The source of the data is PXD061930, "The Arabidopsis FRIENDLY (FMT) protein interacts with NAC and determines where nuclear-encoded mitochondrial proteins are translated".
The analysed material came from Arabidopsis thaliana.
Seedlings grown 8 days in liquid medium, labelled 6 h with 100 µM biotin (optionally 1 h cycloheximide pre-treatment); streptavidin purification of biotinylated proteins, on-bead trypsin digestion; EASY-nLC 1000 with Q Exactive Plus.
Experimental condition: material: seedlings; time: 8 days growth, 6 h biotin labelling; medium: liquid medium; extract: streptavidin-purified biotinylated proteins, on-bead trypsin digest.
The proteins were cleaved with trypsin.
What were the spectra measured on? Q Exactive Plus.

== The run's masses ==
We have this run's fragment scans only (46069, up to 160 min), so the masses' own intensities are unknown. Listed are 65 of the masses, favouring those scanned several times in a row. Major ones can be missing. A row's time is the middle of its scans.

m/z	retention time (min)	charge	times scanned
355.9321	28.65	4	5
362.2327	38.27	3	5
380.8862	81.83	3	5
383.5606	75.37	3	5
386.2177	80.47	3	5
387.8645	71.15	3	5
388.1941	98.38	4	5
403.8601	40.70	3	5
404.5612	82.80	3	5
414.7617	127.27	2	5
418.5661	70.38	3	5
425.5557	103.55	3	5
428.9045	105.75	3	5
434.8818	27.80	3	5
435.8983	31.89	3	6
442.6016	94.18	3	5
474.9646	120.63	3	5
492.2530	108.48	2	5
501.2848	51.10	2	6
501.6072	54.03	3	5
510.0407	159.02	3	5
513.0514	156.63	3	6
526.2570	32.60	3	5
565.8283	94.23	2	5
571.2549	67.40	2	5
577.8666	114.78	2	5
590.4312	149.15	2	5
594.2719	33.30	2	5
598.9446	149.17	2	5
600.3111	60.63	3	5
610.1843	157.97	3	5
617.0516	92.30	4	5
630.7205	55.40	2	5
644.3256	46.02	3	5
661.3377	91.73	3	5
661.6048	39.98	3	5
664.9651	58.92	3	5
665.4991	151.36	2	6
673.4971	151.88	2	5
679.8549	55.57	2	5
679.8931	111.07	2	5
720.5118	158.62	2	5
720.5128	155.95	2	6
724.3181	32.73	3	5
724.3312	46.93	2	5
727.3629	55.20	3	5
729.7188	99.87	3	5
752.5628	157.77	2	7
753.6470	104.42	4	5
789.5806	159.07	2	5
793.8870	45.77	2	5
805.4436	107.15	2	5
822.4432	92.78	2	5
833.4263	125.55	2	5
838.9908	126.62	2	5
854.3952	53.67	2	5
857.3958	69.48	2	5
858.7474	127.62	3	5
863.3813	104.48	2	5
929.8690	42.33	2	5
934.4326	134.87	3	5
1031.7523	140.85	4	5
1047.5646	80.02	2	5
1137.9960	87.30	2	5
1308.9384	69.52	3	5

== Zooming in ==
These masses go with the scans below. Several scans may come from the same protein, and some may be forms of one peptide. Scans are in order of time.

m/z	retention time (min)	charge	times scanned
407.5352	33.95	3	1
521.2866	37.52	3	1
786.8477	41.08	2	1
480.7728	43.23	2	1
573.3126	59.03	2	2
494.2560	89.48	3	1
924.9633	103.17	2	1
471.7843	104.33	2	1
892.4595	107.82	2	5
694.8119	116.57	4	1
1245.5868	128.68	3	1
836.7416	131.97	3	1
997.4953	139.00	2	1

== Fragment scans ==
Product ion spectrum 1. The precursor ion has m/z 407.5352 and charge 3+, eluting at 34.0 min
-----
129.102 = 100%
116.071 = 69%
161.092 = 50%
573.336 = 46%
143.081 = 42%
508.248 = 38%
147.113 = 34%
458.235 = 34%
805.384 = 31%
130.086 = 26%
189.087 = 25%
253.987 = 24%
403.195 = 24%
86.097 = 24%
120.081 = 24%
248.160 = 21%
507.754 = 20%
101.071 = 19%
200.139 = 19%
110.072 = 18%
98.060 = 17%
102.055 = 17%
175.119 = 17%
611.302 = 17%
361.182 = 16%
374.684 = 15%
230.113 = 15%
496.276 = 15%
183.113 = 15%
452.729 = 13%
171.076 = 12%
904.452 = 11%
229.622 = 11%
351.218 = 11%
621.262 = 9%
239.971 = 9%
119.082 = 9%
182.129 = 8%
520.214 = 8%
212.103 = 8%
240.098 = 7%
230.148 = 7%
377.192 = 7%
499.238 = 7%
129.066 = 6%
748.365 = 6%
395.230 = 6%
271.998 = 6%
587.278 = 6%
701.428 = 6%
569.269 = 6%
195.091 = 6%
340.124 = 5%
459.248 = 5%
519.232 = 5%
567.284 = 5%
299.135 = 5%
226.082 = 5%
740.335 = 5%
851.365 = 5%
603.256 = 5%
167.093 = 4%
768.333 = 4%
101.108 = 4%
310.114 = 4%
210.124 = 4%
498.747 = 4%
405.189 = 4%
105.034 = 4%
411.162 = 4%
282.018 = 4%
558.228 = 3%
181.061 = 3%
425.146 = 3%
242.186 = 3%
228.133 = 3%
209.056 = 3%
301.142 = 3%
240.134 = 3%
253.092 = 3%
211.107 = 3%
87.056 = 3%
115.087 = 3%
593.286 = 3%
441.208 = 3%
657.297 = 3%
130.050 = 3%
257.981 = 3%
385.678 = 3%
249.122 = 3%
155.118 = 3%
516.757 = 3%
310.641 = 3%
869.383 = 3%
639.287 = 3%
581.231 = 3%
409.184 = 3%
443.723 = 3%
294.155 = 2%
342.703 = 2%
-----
Interpreted peaks:
imm(Q): 101.071
imm(E): 102.055
a2: 161.092
b2-H2O: 171.076
y1: 175.119
b2: 189.087
b3-H2O: 299.135
b5-H2O: 441.208
y8-H2O++: 443.723
y8++: 452.729
y9-H2O++: 507.754
y9-NH3++: 508.248
y9++: 516.757
b6-H2O: 569.269
b6: 587.278
y8: 904.452
Interpretation: TSQAAQTTQER
Certainty: 0.70
From: Late embryogenesis abundant protein 7 (LEA7, Q96270), if the peptide is right

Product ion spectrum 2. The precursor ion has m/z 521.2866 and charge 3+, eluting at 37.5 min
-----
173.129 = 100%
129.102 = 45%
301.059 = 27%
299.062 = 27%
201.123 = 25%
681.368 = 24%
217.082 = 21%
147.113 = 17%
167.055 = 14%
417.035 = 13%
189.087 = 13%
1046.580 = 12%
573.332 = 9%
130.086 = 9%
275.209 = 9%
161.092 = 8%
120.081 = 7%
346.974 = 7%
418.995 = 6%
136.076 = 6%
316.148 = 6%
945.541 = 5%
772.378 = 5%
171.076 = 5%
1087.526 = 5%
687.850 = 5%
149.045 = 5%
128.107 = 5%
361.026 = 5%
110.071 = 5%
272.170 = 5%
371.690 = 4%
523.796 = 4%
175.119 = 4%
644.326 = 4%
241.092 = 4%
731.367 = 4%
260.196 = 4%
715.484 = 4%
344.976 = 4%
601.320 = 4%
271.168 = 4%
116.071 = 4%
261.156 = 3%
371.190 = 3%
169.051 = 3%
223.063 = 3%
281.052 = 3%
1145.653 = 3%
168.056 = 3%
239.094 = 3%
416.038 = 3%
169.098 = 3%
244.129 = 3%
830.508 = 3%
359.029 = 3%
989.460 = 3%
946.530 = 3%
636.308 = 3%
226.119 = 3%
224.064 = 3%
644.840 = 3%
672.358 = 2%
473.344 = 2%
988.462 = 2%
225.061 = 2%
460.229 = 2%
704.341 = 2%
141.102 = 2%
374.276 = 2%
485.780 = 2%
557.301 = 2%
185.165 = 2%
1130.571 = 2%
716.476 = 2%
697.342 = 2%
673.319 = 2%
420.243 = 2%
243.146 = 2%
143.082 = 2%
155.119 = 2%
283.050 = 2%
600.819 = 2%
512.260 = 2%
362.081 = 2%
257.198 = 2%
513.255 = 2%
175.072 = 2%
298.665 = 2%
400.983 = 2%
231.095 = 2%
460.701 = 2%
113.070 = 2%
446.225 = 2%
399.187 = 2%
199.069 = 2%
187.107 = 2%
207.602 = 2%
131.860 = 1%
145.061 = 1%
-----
Interpreted peaks:
y1-H2O: 129.102
y1-NH3: 130.086
y1: 147.113
a2: 173.129
b2: 201.123
y2-H2O: 257.198
y2: 275.209
int VSE: 316.148
y3: 374.276
b4-H2O: 399.187
y4: 473.344
y9++: 523.796
y10++: 573.332
b12++: 644.326
y12-H2O++: 672.358
y12++: 681.368
y6: 715.484
y7: 830.508
y8: 945.541
y9: 1046.580
y10: 1145.653
Interpretation: TVSEVTDDNKVVKK
Certainty: 0.99
From: Peptidyl-prolyl cis-trans isomerase FKBP62 (FKBP62, Q38931)

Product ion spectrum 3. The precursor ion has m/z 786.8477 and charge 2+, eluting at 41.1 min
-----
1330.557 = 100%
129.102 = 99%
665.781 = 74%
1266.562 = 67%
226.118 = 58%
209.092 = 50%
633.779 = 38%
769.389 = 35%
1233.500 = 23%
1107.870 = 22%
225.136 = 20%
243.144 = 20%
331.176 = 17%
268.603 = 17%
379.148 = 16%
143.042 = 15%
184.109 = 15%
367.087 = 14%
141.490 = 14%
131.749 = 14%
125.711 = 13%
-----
Interpreted peaks:
b2-H2O: 225.136
b2-NH3: 226.118
b2: 243.144
y14-CH4SO++: 633.779
y14++: 665.781
y13: 1233.500
y14: 1330.557
Interpretation: NKPGGFSSM[Oxidation]GSMGSGR
Certainty: 0.40
Lower-ranked matches: NKPGGFSSMGSM[Oxidation]GSGR 0.15
Same sequence; the site is what is uncertain.
From: Coatomer subunit delta (At5g05010, Q93Y22), if the peptide is right

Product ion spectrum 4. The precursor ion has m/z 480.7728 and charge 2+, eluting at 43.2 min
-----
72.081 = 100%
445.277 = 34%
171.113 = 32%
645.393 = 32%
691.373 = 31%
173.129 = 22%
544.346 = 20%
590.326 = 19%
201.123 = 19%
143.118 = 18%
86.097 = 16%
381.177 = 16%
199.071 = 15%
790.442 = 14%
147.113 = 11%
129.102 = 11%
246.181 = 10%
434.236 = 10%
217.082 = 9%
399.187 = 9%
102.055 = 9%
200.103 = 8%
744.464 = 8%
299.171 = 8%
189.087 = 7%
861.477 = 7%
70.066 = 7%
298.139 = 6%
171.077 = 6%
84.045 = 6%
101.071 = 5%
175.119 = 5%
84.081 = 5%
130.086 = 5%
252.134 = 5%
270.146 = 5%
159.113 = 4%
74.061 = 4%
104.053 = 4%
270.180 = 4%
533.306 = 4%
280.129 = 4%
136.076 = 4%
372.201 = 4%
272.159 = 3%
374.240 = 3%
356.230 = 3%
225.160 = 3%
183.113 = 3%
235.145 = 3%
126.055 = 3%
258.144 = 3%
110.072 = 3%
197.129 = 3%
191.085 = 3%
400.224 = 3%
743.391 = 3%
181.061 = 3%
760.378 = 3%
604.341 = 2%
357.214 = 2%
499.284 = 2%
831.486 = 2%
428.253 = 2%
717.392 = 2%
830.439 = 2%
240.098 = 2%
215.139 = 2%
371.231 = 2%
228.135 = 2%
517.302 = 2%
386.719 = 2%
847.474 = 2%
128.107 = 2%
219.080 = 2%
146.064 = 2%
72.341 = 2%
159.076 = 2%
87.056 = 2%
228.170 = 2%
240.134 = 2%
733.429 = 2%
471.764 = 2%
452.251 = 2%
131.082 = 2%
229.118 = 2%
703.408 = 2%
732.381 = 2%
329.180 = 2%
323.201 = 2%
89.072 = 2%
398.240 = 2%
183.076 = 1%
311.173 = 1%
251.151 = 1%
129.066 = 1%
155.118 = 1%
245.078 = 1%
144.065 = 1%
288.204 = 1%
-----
Interpreted peaks:
imm(V): 72.081
imm(T): 74.061
imm(E-H2O): 84.045
imm(K-NH3): 84.081
imm(Q): 101.071
a1: 102.055
y1-H2O: 129.102
y1-NH3: 130.086
int VA-CO: 143.118
y1: 147.113
int VA: 171.113
int VT-CO: 173.129
int VT-H2O: 183.113
a2: 189.087
b2-H2O: 199.071
int AQ: 200.103
int VT: 201.123
b2: 217.082
int QV: 228.135
y2-H2O: 228.170
y2: 246.181
int TVA: 272.159
b3-H2O: 298.139
int VAQ: 299.171
y6++: 323.201
y3-H2O: 356.230
y3-NH3: 357.214
int VTVA: 371.231
y3: 374.240
int VAQV: 398.240
b4-H2O: 399.187
y4-NH3: 428.253
y4: 445.277
precursor-H2O++: 471.764
y5: 544.346
y6: 645.393
y7: 744.464
y8: 831.486
Interpretation: ESVTVAQVK
Certainty: 0.99
From: Coatomer subunit delta (At5g05010, Q93Y22)

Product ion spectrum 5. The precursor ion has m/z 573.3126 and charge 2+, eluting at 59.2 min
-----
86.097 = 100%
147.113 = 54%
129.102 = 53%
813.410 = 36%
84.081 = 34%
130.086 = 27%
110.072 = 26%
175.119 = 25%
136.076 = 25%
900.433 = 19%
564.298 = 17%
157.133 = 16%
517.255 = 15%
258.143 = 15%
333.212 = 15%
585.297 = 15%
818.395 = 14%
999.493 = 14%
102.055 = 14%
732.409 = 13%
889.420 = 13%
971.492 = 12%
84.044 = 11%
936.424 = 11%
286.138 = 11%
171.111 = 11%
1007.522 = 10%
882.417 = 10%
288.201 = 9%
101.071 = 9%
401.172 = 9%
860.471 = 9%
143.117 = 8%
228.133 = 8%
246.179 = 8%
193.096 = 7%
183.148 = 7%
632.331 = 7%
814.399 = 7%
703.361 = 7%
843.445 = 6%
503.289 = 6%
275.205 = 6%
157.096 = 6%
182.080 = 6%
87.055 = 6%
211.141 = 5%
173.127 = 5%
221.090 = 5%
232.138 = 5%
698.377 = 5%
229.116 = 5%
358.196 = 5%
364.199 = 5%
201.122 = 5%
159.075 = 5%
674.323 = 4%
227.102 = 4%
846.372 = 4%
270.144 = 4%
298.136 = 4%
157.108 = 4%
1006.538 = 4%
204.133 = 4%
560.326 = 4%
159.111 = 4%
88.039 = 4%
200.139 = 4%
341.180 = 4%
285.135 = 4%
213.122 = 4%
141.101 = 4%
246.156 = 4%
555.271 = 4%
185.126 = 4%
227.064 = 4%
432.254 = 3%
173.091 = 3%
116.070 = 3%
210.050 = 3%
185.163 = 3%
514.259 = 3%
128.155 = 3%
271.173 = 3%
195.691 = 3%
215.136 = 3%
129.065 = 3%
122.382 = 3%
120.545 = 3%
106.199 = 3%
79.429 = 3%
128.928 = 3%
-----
Interpreted peaks:
imm(E-H2O): 84.044
imm(K-NH3): 84.081
imm(L/I): 86.097
imm(D): 88.039
imm(E): 102.055
y1-H2O: 129.102
y1-NH3: 130.086
y1: 147.113
y2: 246.179
y3: 333.212
b6-NH3++: 341.180
b3: 401.172
b4: 514.259
precursor-H2O++: 564.298
b5: 585.297
b6: 698.377
b7: 813.410
y8-NH3: 843.445
y8: 860.471
b8-H2O: 882.417
b8: 900.433
y9-H2O: 971.492
b9: 999.493
Interpretation: REDLALDSVK
Certainty: 0.99
From: DEAD-box ATP-dependent RNA helicase 38 (RH38, Q93ZG7)

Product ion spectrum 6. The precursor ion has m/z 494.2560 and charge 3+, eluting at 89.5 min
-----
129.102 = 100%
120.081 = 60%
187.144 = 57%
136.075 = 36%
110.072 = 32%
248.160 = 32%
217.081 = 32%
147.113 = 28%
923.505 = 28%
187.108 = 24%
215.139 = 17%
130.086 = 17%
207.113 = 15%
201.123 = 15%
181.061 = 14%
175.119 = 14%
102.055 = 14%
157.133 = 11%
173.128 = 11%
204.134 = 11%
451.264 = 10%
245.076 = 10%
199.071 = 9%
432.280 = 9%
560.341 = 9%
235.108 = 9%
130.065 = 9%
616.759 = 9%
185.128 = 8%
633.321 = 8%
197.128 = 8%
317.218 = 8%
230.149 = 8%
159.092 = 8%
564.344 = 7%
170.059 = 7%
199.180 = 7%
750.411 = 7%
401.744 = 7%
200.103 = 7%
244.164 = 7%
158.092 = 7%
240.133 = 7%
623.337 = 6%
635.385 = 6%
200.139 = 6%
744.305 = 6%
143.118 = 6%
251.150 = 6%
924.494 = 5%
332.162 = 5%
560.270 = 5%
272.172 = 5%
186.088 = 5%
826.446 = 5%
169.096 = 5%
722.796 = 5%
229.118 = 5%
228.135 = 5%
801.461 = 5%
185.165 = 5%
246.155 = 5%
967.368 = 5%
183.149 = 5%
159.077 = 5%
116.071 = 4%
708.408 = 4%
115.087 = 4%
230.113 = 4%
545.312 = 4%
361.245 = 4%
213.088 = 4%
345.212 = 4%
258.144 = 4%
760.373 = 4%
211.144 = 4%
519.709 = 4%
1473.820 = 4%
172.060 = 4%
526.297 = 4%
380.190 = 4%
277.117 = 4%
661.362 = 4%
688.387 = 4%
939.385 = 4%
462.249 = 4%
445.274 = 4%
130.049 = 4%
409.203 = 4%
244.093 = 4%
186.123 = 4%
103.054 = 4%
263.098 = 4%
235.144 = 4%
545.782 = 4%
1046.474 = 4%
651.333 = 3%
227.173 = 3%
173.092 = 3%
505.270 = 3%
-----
Interpreted peaks:
imm(E): 102.055
imm(F): 120.081
y1-H2O: 129.102
y1-NH3: 130.086
y1: 147.113
y2-H2O: 186.123
y2-NH3: 187.108
y2: 204.134
a2: 217.081
b2: 245.076
y3: 317.218
int PFS: 332.162
y4: 445.274
y8++: 462.249
y9++: 526.297
y6-H2O: 661.362
y7: 826.446
y8: 923.505
Interpretation: DEGQKPFSFQIGK
Certainty: 0.90
From: Peptidyl-prolyl cis-trans isomerase FKBP12 (FKBP12, Q8LGG0)

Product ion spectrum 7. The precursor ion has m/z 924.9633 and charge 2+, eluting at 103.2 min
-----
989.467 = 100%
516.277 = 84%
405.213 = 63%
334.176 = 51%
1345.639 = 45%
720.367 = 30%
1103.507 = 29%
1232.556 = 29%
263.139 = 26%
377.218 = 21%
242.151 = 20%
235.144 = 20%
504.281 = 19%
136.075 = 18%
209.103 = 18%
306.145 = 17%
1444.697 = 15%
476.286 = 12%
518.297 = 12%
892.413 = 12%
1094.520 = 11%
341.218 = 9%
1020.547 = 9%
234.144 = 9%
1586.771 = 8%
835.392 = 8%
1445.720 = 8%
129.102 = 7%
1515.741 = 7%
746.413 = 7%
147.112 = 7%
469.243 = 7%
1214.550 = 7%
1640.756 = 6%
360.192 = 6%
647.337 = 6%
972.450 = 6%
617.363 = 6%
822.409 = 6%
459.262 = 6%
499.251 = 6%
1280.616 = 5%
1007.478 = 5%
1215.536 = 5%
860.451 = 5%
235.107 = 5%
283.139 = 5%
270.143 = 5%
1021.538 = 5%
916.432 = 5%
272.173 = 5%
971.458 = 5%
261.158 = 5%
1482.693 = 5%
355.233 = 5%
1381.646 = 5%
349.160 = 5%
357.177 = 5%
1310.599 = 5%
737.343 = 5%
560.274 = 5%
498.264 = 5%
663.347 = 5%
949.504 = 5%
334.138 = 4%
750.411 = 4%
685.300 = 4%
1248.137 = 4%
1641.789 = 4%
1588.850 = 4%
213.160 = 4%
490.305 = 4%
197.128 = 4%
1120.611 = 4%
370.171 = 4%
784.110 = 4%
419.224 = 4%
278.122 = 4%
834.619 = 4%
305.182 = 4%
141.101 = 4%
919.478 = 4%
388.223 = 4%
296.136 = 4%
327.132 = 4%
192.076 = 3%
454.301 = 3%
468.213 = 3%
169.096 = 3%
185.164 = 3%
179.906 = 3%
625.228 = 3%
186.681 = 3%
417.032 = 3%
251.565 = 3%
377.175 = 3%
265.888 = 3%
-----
Interpreted peaks:
y1-H2O: 129.102
imm(Y): 136.075
y1: 147.112
int VL-CO: 185.164
int VL: 213.160
y2: 234.144
int YA: 235.107
a2: 235.144
int AAV: 242.151
b2: 263.139
int PNA: 283.139
y3: 305.182
int YAA: 306.145
int PGDG: 327.132
b3: 334.176
int AAVL: 355.233
int LEN: 357.177
int PNAS: 370.171
a4: 377.218
b4: 405.213
y4: 419.224
a5: 476.286
y5-H2O: 498.264
y5-NH3: 499.251
b5: 504.281
y5: 516.277
b6: 617.363
y6: 663.347
y7: 720.367
b7: 746.413
y8: 835.392
b8: 860.451
y9: 892.413
y10-H2O: 971.458
y10-NH3: 972.450
y10: 989.467
y11: 1103.507
y12-H2O: 1214.550
y12-NH3: 1215.536
y12: 1232.556
y13: 1345.639
y14: 1444.697
y15: 1515.741
y16: 1586.771
Interpretation: VYAAVLENPGDGFPNASK
Certainty: 0.99
From: Elongation factor 1-beta 1 (At5g12110, Q84WM9)

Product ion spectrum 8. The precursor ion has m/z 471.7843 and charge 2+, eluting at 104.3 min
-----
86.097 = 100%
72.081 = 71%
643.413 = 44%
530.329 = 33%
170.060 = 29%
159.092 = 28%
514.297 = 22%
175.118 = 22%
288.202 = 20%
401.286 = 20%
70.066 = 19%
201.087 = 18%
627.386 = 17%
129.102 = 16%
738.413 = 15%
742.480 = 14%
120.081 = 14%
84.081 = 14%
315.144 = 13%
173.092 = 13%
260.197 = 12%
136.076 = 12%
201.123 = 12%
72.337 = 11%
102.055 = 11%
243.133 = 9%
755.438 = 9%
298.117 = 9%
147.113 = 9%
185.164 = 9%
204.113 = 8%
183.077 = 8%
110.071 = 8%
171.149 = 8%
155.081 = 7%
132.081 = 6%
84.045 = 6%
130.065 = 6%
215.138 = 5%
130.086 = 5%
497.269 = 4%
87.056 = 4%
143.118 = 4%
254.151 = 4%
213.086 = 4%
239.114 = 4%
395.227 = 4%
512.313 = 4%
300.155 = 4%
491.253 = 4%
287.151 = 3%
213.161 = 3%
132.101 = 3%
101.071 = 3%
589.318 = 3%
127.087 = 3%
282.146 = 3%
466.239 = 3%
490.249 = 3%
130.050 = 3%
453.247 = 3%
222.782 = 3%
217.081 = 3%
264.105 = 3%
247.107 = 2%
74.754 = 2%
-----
Interpreted peaks:
imm(V): 72.081
imm(E-H2O): 84.045
imm(L/I): 86.097
a1: 102.055
a2: 173.092
y1: 175.118
b2-H2O: 183.077
int VL-CO: 185.164
b2: 201.087
int VL: 213.161
int LE-CO: 215.138
int LE: 243.133
b3-H2O: 282.146
y2: 288.202
b3: 300.155
b4-H2O: 395.227
y3: 401.286
y4-H2O: 512.313
y4: 530.329
y5: 643.413
y6: 742.480
Interpretation: EAVLELLR
Certainty: 0.99
From: Pentatricopeptide repeat-containing protein At1g02150 (At1g02150, Q8LPS6)

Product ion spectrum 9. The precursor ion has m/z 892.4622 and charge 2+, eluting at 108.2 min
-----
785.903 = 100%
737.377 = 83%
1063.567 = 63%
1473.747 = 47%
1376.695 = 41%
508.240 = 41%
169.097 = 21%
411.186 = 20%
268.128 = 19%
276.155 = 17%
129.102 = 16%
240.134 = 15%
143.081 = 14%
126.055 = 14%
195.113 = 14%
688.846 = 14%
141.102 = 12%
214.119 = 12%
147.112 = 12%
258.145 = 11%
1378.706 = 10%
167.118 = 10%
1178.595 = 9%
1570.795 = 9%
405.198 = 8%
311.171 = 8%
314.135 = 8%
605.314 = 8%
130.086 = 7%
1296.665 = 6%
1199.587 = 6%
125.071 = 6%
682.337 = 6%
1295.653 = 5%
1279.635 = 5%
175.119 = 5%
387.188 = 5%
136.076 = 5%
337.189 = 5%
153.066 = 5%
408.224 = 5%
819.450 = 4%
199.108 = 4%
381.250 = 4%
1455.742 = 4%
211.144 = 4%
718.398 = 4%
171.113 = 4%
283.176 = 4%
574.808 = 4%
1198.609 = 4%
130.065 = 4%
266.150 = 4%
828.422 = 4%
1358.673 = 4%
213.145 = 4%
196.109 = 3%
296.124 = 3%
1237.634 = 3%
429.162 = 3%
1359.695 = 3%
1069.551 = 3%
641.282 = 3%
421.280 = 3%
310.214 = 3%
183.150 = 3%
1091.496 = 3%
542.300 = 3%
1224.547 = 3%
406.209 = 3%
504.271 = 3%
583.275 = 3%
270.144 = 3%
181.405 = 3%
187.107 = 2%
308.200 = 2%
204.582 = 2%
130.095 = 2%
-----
Interpreted peaks:
b2-H2O: 125.071
y1-H2O: 129.102
y1-NH3: 130.086
int AP-CO: 141.102
b2: 143.081
y1: 147.112
int PP-CO: 167.118
int AP: 169.097
int PT-CO: 171.113
int PP: 195.113
b3-H2O: 196.109
int PT: 199.108
b3: 214.119
int AAP: 240.134
y2-H2O: 258.145
int APP: 266.150
y2: 276.155
a4: 283.176
int PTD-H2O: 296.124
b4: 311.171
int PTD: 314.135
int AAPP: 337.189
y3-H2O: 387.188
y3: 405.198
b5: 408.224
int PPTD: 411.186
y4: 504.271
int PPPTD: 508.240
y5: 605.314
y12++: 688.846
y6: 718.398
y13++: 737.377
y14++: 785.903
y7: 819.450
y9: 1063.567
y10: 1178.595
y11: 1279.635
y12-H2O: 1358.673
y12: 1376.695
y13-H2O: 1455.742
y13: 1473.747
y14: 1570.795
Interpretation: AAAPPPTDPFTLTVEEK
Certainty: 0.99
From: Coatomer subunit delta (At5g05010, Q93Y22)

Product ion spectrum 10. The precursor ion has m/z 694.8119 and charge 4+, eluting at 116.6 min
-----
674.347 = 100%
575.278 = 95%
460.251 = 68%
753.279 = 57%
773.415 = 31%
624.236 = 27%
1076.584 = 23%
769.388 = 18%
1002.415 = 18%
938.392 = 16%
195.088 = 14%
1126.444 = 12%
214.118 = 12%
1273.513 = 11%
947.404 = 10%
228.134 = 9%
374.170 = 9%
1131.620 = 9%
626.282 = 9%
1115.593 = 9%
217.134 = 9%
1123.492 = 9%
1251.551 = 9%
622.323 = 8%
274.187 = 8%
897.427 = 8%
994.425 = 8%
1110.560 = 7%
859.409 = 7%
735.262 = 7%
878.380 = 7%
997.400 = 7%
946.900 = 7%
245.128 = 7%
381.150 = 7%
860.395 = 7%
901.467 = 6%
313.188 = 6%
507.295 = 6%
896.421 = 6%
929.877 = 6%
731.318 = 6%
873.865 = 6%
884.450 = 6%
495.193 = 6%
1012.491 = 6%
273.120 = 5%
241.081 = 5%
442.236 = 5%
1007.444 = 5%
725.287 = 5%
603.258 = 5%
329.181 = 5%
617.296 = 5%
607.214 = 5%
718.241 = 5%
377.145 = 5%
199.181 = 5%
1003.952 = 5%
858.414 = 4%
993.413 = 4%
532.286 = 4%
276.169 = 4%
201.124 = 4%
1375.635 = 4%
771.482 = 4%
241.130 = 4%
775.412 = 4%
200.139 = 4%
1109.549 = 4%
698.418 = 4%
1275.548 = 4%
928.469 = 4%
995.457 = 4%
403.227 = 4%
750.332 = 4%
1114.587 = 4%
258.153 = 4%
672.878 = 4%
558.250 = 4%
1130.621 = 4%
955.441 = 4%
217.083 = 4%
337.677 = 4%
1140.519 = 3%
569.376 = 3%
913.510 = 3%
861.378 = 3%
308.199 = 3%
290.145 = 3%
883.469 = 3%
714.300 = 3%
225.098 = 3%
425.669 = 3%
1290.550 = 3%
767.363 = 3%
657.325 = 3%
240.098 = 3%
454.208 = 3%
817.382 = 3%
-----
Interpreted peaks:
b2: 195.088
int QV-CO: 200.139
int TD: 217.083
int PF-CO: 217.134
int QV: 228.134
int PF: 245.128
y2-NH3: 273.120
int FK: 276.169
y2: 290.145
y6++: 337.677
int EPF: 374.170
b7++: 377.145
b4: 381.150
y3: 403.227
b8++: 425.669
y4-H2O: 442.236
y4: 460.251
b5: 495.193
y5-NH3: 558.250
y5: 575.278
b6-NH3: 607.214
b6: 624.236
y6-NH3: 657.325
y6: 674.347
a7: 725.287
b7-H2O: 735.262
b7: 753.279
y7: 773.415
y14-NH3++: 817.382
b15++: 873.865
y8-H2O: 883.469
y8-NH3: 884.450
y8: 901.467
b16-NH3++: 929.877
b16++: 938.392
y16-NH3++: 955.441
b17-H2O++: 993.413
b9: 997.400
b17++: 1002.415
y17++: 1012.491
b10: 1126.444
b11: 1273.513
y12: 1375.635
Interpretation: GHGENEEPFEFKTDEEQVVDGLDR
Certainty: 0.99
From: Peptidyl-prolyl cis-trans isomerase FKBP62 (FKBP62, Q38931)

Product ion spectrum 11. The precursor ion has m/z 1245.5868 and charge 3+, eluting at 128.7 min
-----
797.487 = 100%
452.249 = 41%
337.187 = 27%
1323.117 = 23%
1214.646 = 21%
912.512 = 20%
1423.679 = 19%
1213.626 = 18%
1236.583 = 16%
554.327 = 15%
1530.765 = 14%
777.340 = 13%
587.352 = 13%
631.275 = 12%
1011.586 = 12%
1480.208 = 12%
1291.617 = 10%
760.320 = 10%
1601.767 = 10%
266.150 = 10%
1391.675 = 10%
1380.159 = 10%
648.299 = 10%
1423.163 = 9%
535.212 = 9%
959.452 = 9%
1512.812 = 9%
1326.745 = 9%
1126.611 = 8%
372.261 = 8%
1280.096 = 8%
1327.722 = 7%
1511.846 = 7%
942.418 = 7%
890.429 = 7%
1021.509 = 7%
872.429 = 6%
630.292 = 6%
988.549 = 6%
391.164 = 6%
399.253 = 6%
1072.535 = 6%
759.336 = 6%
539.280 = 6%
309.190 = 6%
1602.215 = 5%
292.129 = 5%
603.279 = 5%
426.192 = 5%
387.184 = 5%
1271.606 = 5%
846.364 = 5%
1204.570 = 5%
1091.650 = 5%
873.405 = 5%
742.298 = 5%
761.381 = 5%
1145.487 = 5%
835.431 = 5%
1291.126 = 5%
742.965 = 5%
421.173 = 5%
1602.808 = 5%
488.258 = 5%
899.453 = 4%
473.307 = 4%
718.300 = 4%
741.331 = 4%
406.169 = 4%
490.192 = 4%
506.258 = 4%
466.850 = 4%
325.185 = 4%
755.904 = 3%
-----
Interpreted peaks:
int SGF: 292.129
int PIN: 325.185
y3: 372.261
b4: 387.184
int FNE: 391.164
y7++: 399.253
int SGFN: 406.169
int ESGF: 421.173
y4: 473.307
int PINTK: 554.327
y5: 587.352
b6-H2O: 630.292
b6-NH3: 631.275
b6: 648.299
b7-H2O: 759.336
b7-NH3: 760.320
b7: 777.340
y7: 797.487
b8-H2O: 872.429
b8-NH3: 873.405
b8: 890.429
y8: 912.512
b9-H2O: 959.452
y9: 1011.586
b10-H2O: 1072.535
y10: 1126.611
y11: 1213.626
y28++: 1323.117
y12: 1326.745
y30++: 1423.163
y14: 1530.765
Interpretation: LESGFNELSISSGGGGGYGSGSGFGM[Oxidation]ISDVDPINTKPK
Certainty: 0.90
From: Coatomer subunit delta (At5g05010, Q93Y22)

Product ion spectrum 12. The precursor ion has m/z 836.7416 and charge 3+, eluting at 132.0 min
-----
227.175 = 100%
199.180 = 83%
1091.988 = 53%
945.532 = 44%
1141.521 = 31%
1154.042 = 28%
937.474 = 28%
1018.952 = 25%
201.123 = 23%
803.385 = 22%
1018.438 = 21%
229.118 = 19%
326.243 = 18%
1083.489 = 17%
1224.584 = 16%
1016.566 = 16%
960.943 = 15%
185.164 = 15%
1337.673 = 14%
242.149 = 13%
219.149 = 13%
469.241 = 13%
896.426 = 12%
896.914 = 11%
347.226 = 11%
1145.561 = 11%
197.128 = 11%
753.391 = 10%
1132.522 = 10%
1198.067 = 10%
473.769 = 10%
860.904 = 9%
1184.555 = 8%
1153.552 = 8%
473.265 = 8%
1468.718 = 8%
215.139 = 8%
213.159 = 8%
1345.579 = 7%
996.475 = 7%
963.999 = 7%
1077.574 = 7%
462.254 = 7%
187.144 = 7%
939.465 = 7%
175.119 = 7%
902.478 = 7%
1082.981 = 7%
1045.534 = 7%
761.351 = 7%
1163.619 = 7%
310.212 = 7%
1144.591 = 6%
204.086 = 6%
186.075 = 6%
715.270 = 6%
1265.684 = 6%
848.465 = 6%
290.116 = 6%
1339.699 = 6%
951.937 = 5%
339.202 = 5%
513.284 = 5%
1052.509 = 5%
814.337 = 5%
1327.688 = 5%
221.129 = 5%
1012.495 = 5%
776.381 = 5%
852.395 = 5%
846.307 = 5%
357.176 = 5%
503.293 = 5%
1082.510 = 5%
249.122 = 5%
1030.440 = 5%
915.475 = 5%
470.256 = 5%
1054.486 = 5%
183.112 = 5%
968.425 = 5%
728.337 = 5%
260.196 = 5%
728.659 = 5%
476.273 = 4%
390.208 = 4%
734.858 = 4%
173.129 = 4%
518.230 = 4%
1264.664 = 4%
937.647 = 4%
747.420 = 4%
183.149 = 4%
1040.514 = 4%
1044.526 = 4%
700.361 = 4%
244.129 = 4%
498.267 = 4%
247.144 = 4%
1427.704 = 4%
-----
Interpreted peaks:
int SL-CO: 173.129
int SL-H2O: 183.112
int LV-CO: 185.164
a2: 199.180
int SL: 201.123
int LV: 213.159
int VF-CO: 219.149
b2: 227.175
int VF: 247.144
y2: 260.196
b3: 326.243
y3: 347.226
y4: 462.254
y8++: 469.241
y13++: 734.858
y20+++: 761.351
y14++: 803.385
y15-NH3++: 852.395
y15++: 860.904
y16++: 896.426
y8: 937.474
y17-H2O++: 951.937
y17++: 960.943
y18++: 1018.438
b9: 1040.514
y9: 1052.509
y19-H2O++: 1082.981
y19-NH3++: 1083.489
y19++: 1091.988
y20-H2O++: 1132.522
y20++: 1141.521
y10: 1153.552
y21++: 1198.067
y11: 1224.584
y12: 1337.673
y13: 1468.718
Interpretation: ILVFDEADHMLATDGFRDDSLK
Certainty: 0.99
From: DEAD-box ATP-dependent RNA helicase 38 (RH38, Q93ZG7)

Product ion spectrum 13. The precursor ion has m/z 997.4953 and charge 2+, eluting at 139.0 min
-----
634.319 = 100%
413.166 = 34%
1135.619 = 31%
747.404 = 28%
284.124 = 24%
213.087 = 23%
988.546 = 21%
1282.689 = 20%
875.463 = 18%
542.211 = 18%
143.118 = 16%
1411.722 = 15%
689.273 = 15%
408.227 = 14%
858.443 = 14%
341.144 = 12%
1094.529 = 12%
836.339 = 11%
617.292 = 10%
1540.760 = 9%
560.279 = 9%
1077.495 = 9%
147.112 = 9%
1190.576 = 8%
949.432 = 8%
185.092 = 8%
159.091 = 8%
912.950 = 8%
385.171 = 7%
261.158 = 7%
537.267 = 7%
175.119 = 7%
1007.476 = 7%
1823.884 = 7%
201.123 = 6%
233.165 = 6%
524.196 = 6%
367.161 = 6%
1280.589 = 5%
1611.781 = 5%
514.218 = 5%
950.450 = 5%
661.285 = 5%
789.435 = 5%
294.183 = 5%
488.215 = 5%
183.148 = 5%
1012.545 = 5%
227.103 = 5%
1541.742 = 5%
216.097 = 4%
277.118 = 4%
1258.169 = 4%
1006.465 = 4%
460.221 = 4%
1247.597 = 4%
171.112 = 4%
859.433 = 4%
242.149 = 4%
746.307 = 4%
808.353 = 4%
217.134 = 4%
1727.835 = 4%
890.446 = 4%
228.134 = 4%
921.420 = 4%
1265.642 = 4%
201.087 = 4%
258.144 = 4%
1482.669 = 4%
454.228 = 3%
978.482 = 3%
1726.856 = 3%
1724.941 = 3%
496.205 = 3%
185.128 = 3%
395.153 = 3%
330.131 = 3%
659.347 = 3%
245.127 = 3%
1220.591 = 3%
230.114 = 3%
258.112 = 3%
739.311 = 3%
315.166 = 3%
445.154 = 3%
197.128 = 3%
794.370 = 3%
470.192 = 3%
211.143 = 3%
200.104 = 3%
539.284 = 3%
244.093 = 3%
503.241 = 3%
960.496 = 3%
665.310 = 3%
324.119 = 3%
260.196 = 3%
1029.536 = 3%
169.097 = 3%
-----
Interpreted peaks:
a2: 143.118
y1: 147.112
b2: 171.112
int IP-CO: 183.148
int PD-CO: 185.092
int AE: 201.087
int IP: 211.143
int PD: 213.087
int EN-CO: 216.097
int PE: 227.103
int FL-CO: 233.165
int LQ: 242.149
int EN: 244.093
int FL: 261.158
int EF: 277.118
int PDA: 284.124
y2: 294.183
int AEE: 330.131
int PEN: 341.144
y3: 408.227
int PDAE: 413.166
int DAEE: 445.154
b5: 454.228
int PENF: 488.215
y4: 537.267
int PDAEE: 542.211
y5-NH3: 617.292
y5: 634.319
int PDAEEF: 689.273
y6: 747.404
y7-NH3: 858.443
y7: 875.463
y8: 988.546
b9: 1006.465
y9: 1135.619
b11: 1247.597
y10-NH3: 1265.642
y10: 1282.689
y11: 1411.722
y12: 1540.760
y13: 1611.781
y14: 1726.856
y15: 1823.884
Interpretation: GIPDAEEFFLQLPENFK
Certainty: 0.99
From: Pentatricopeptide repeat-containing protein At1g02150 (At1g02150, Q8LPS6)

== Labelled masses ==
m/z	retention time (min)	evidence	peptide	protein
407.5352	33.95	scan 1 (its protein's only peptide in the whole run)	TSQAAQTTQER (uncertain)	LEA7, if the peptide is right (rests on one peptide)
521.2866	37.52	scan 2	TVSEVTDDNKVVKK	FKBP62
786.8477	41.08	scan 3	NKPGGFSSM[Oxidation]GSMGSGR (only a guess)	At5g05010, if the peptide is right
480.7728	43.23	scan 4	ESVTVAQVK	At5g05010
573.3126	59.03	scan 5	REDLALDSVK	RH38
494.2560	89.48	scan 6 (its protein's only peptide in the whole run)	DEGQKPFSFQIGK	FKBP12 (rests on one peptide)
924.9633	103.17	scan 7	VYAAVLENPGDGFPNASK	At5g12110
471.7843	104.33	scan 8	EAVLELLR	At1g02150
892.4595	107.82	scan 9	AAAPPPTDPFTLTVEEK	At5g05010
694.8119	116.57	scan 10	GHGENEEPFEFKTDEEQVVDGLDR	FKBP62
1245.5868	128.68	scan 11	LESGFNELSISSGGGGGYGSGSGFGM[Oxidation]ISDVDPINTKPK	At5g05010
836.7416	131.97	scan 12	ILVFDEADHMLATDGFRDDSLK	RH38
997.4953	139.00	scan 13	GIPDAEEFFLQLPENFK	At1g02150

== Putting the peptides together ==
- Scans 2 and 10: 2 peptides of Peptidyl-prolyl cis-trans isomerase FKBP62 (FKBP62, Q38931). These scans cover residues 263-276 and 311-334 of its 551 residues.
- Scans 4, 9 and 11: 3 peptides of Coatomer subunit delta (At5g05010, Q93Y22). These scans cover residues 123-131, 190-227 and 276-292 of its 527 residues. Scan 3 may belong here too.
- Scans 5 and 12: 2 peptides of DEAD-box ATP-dependent RNA helicase 38 (RH38, Q93ZG7). These scans cover residues 241-262 and 305-314 of its 496 residues.
- Scans 8 and 13: 2 peptides of Pentatricopeptide repeat-containing protein At1g02150 (At1g02150, Q8LPS6). These scans cover residues 151-167 and 474-481 of its 524 residues.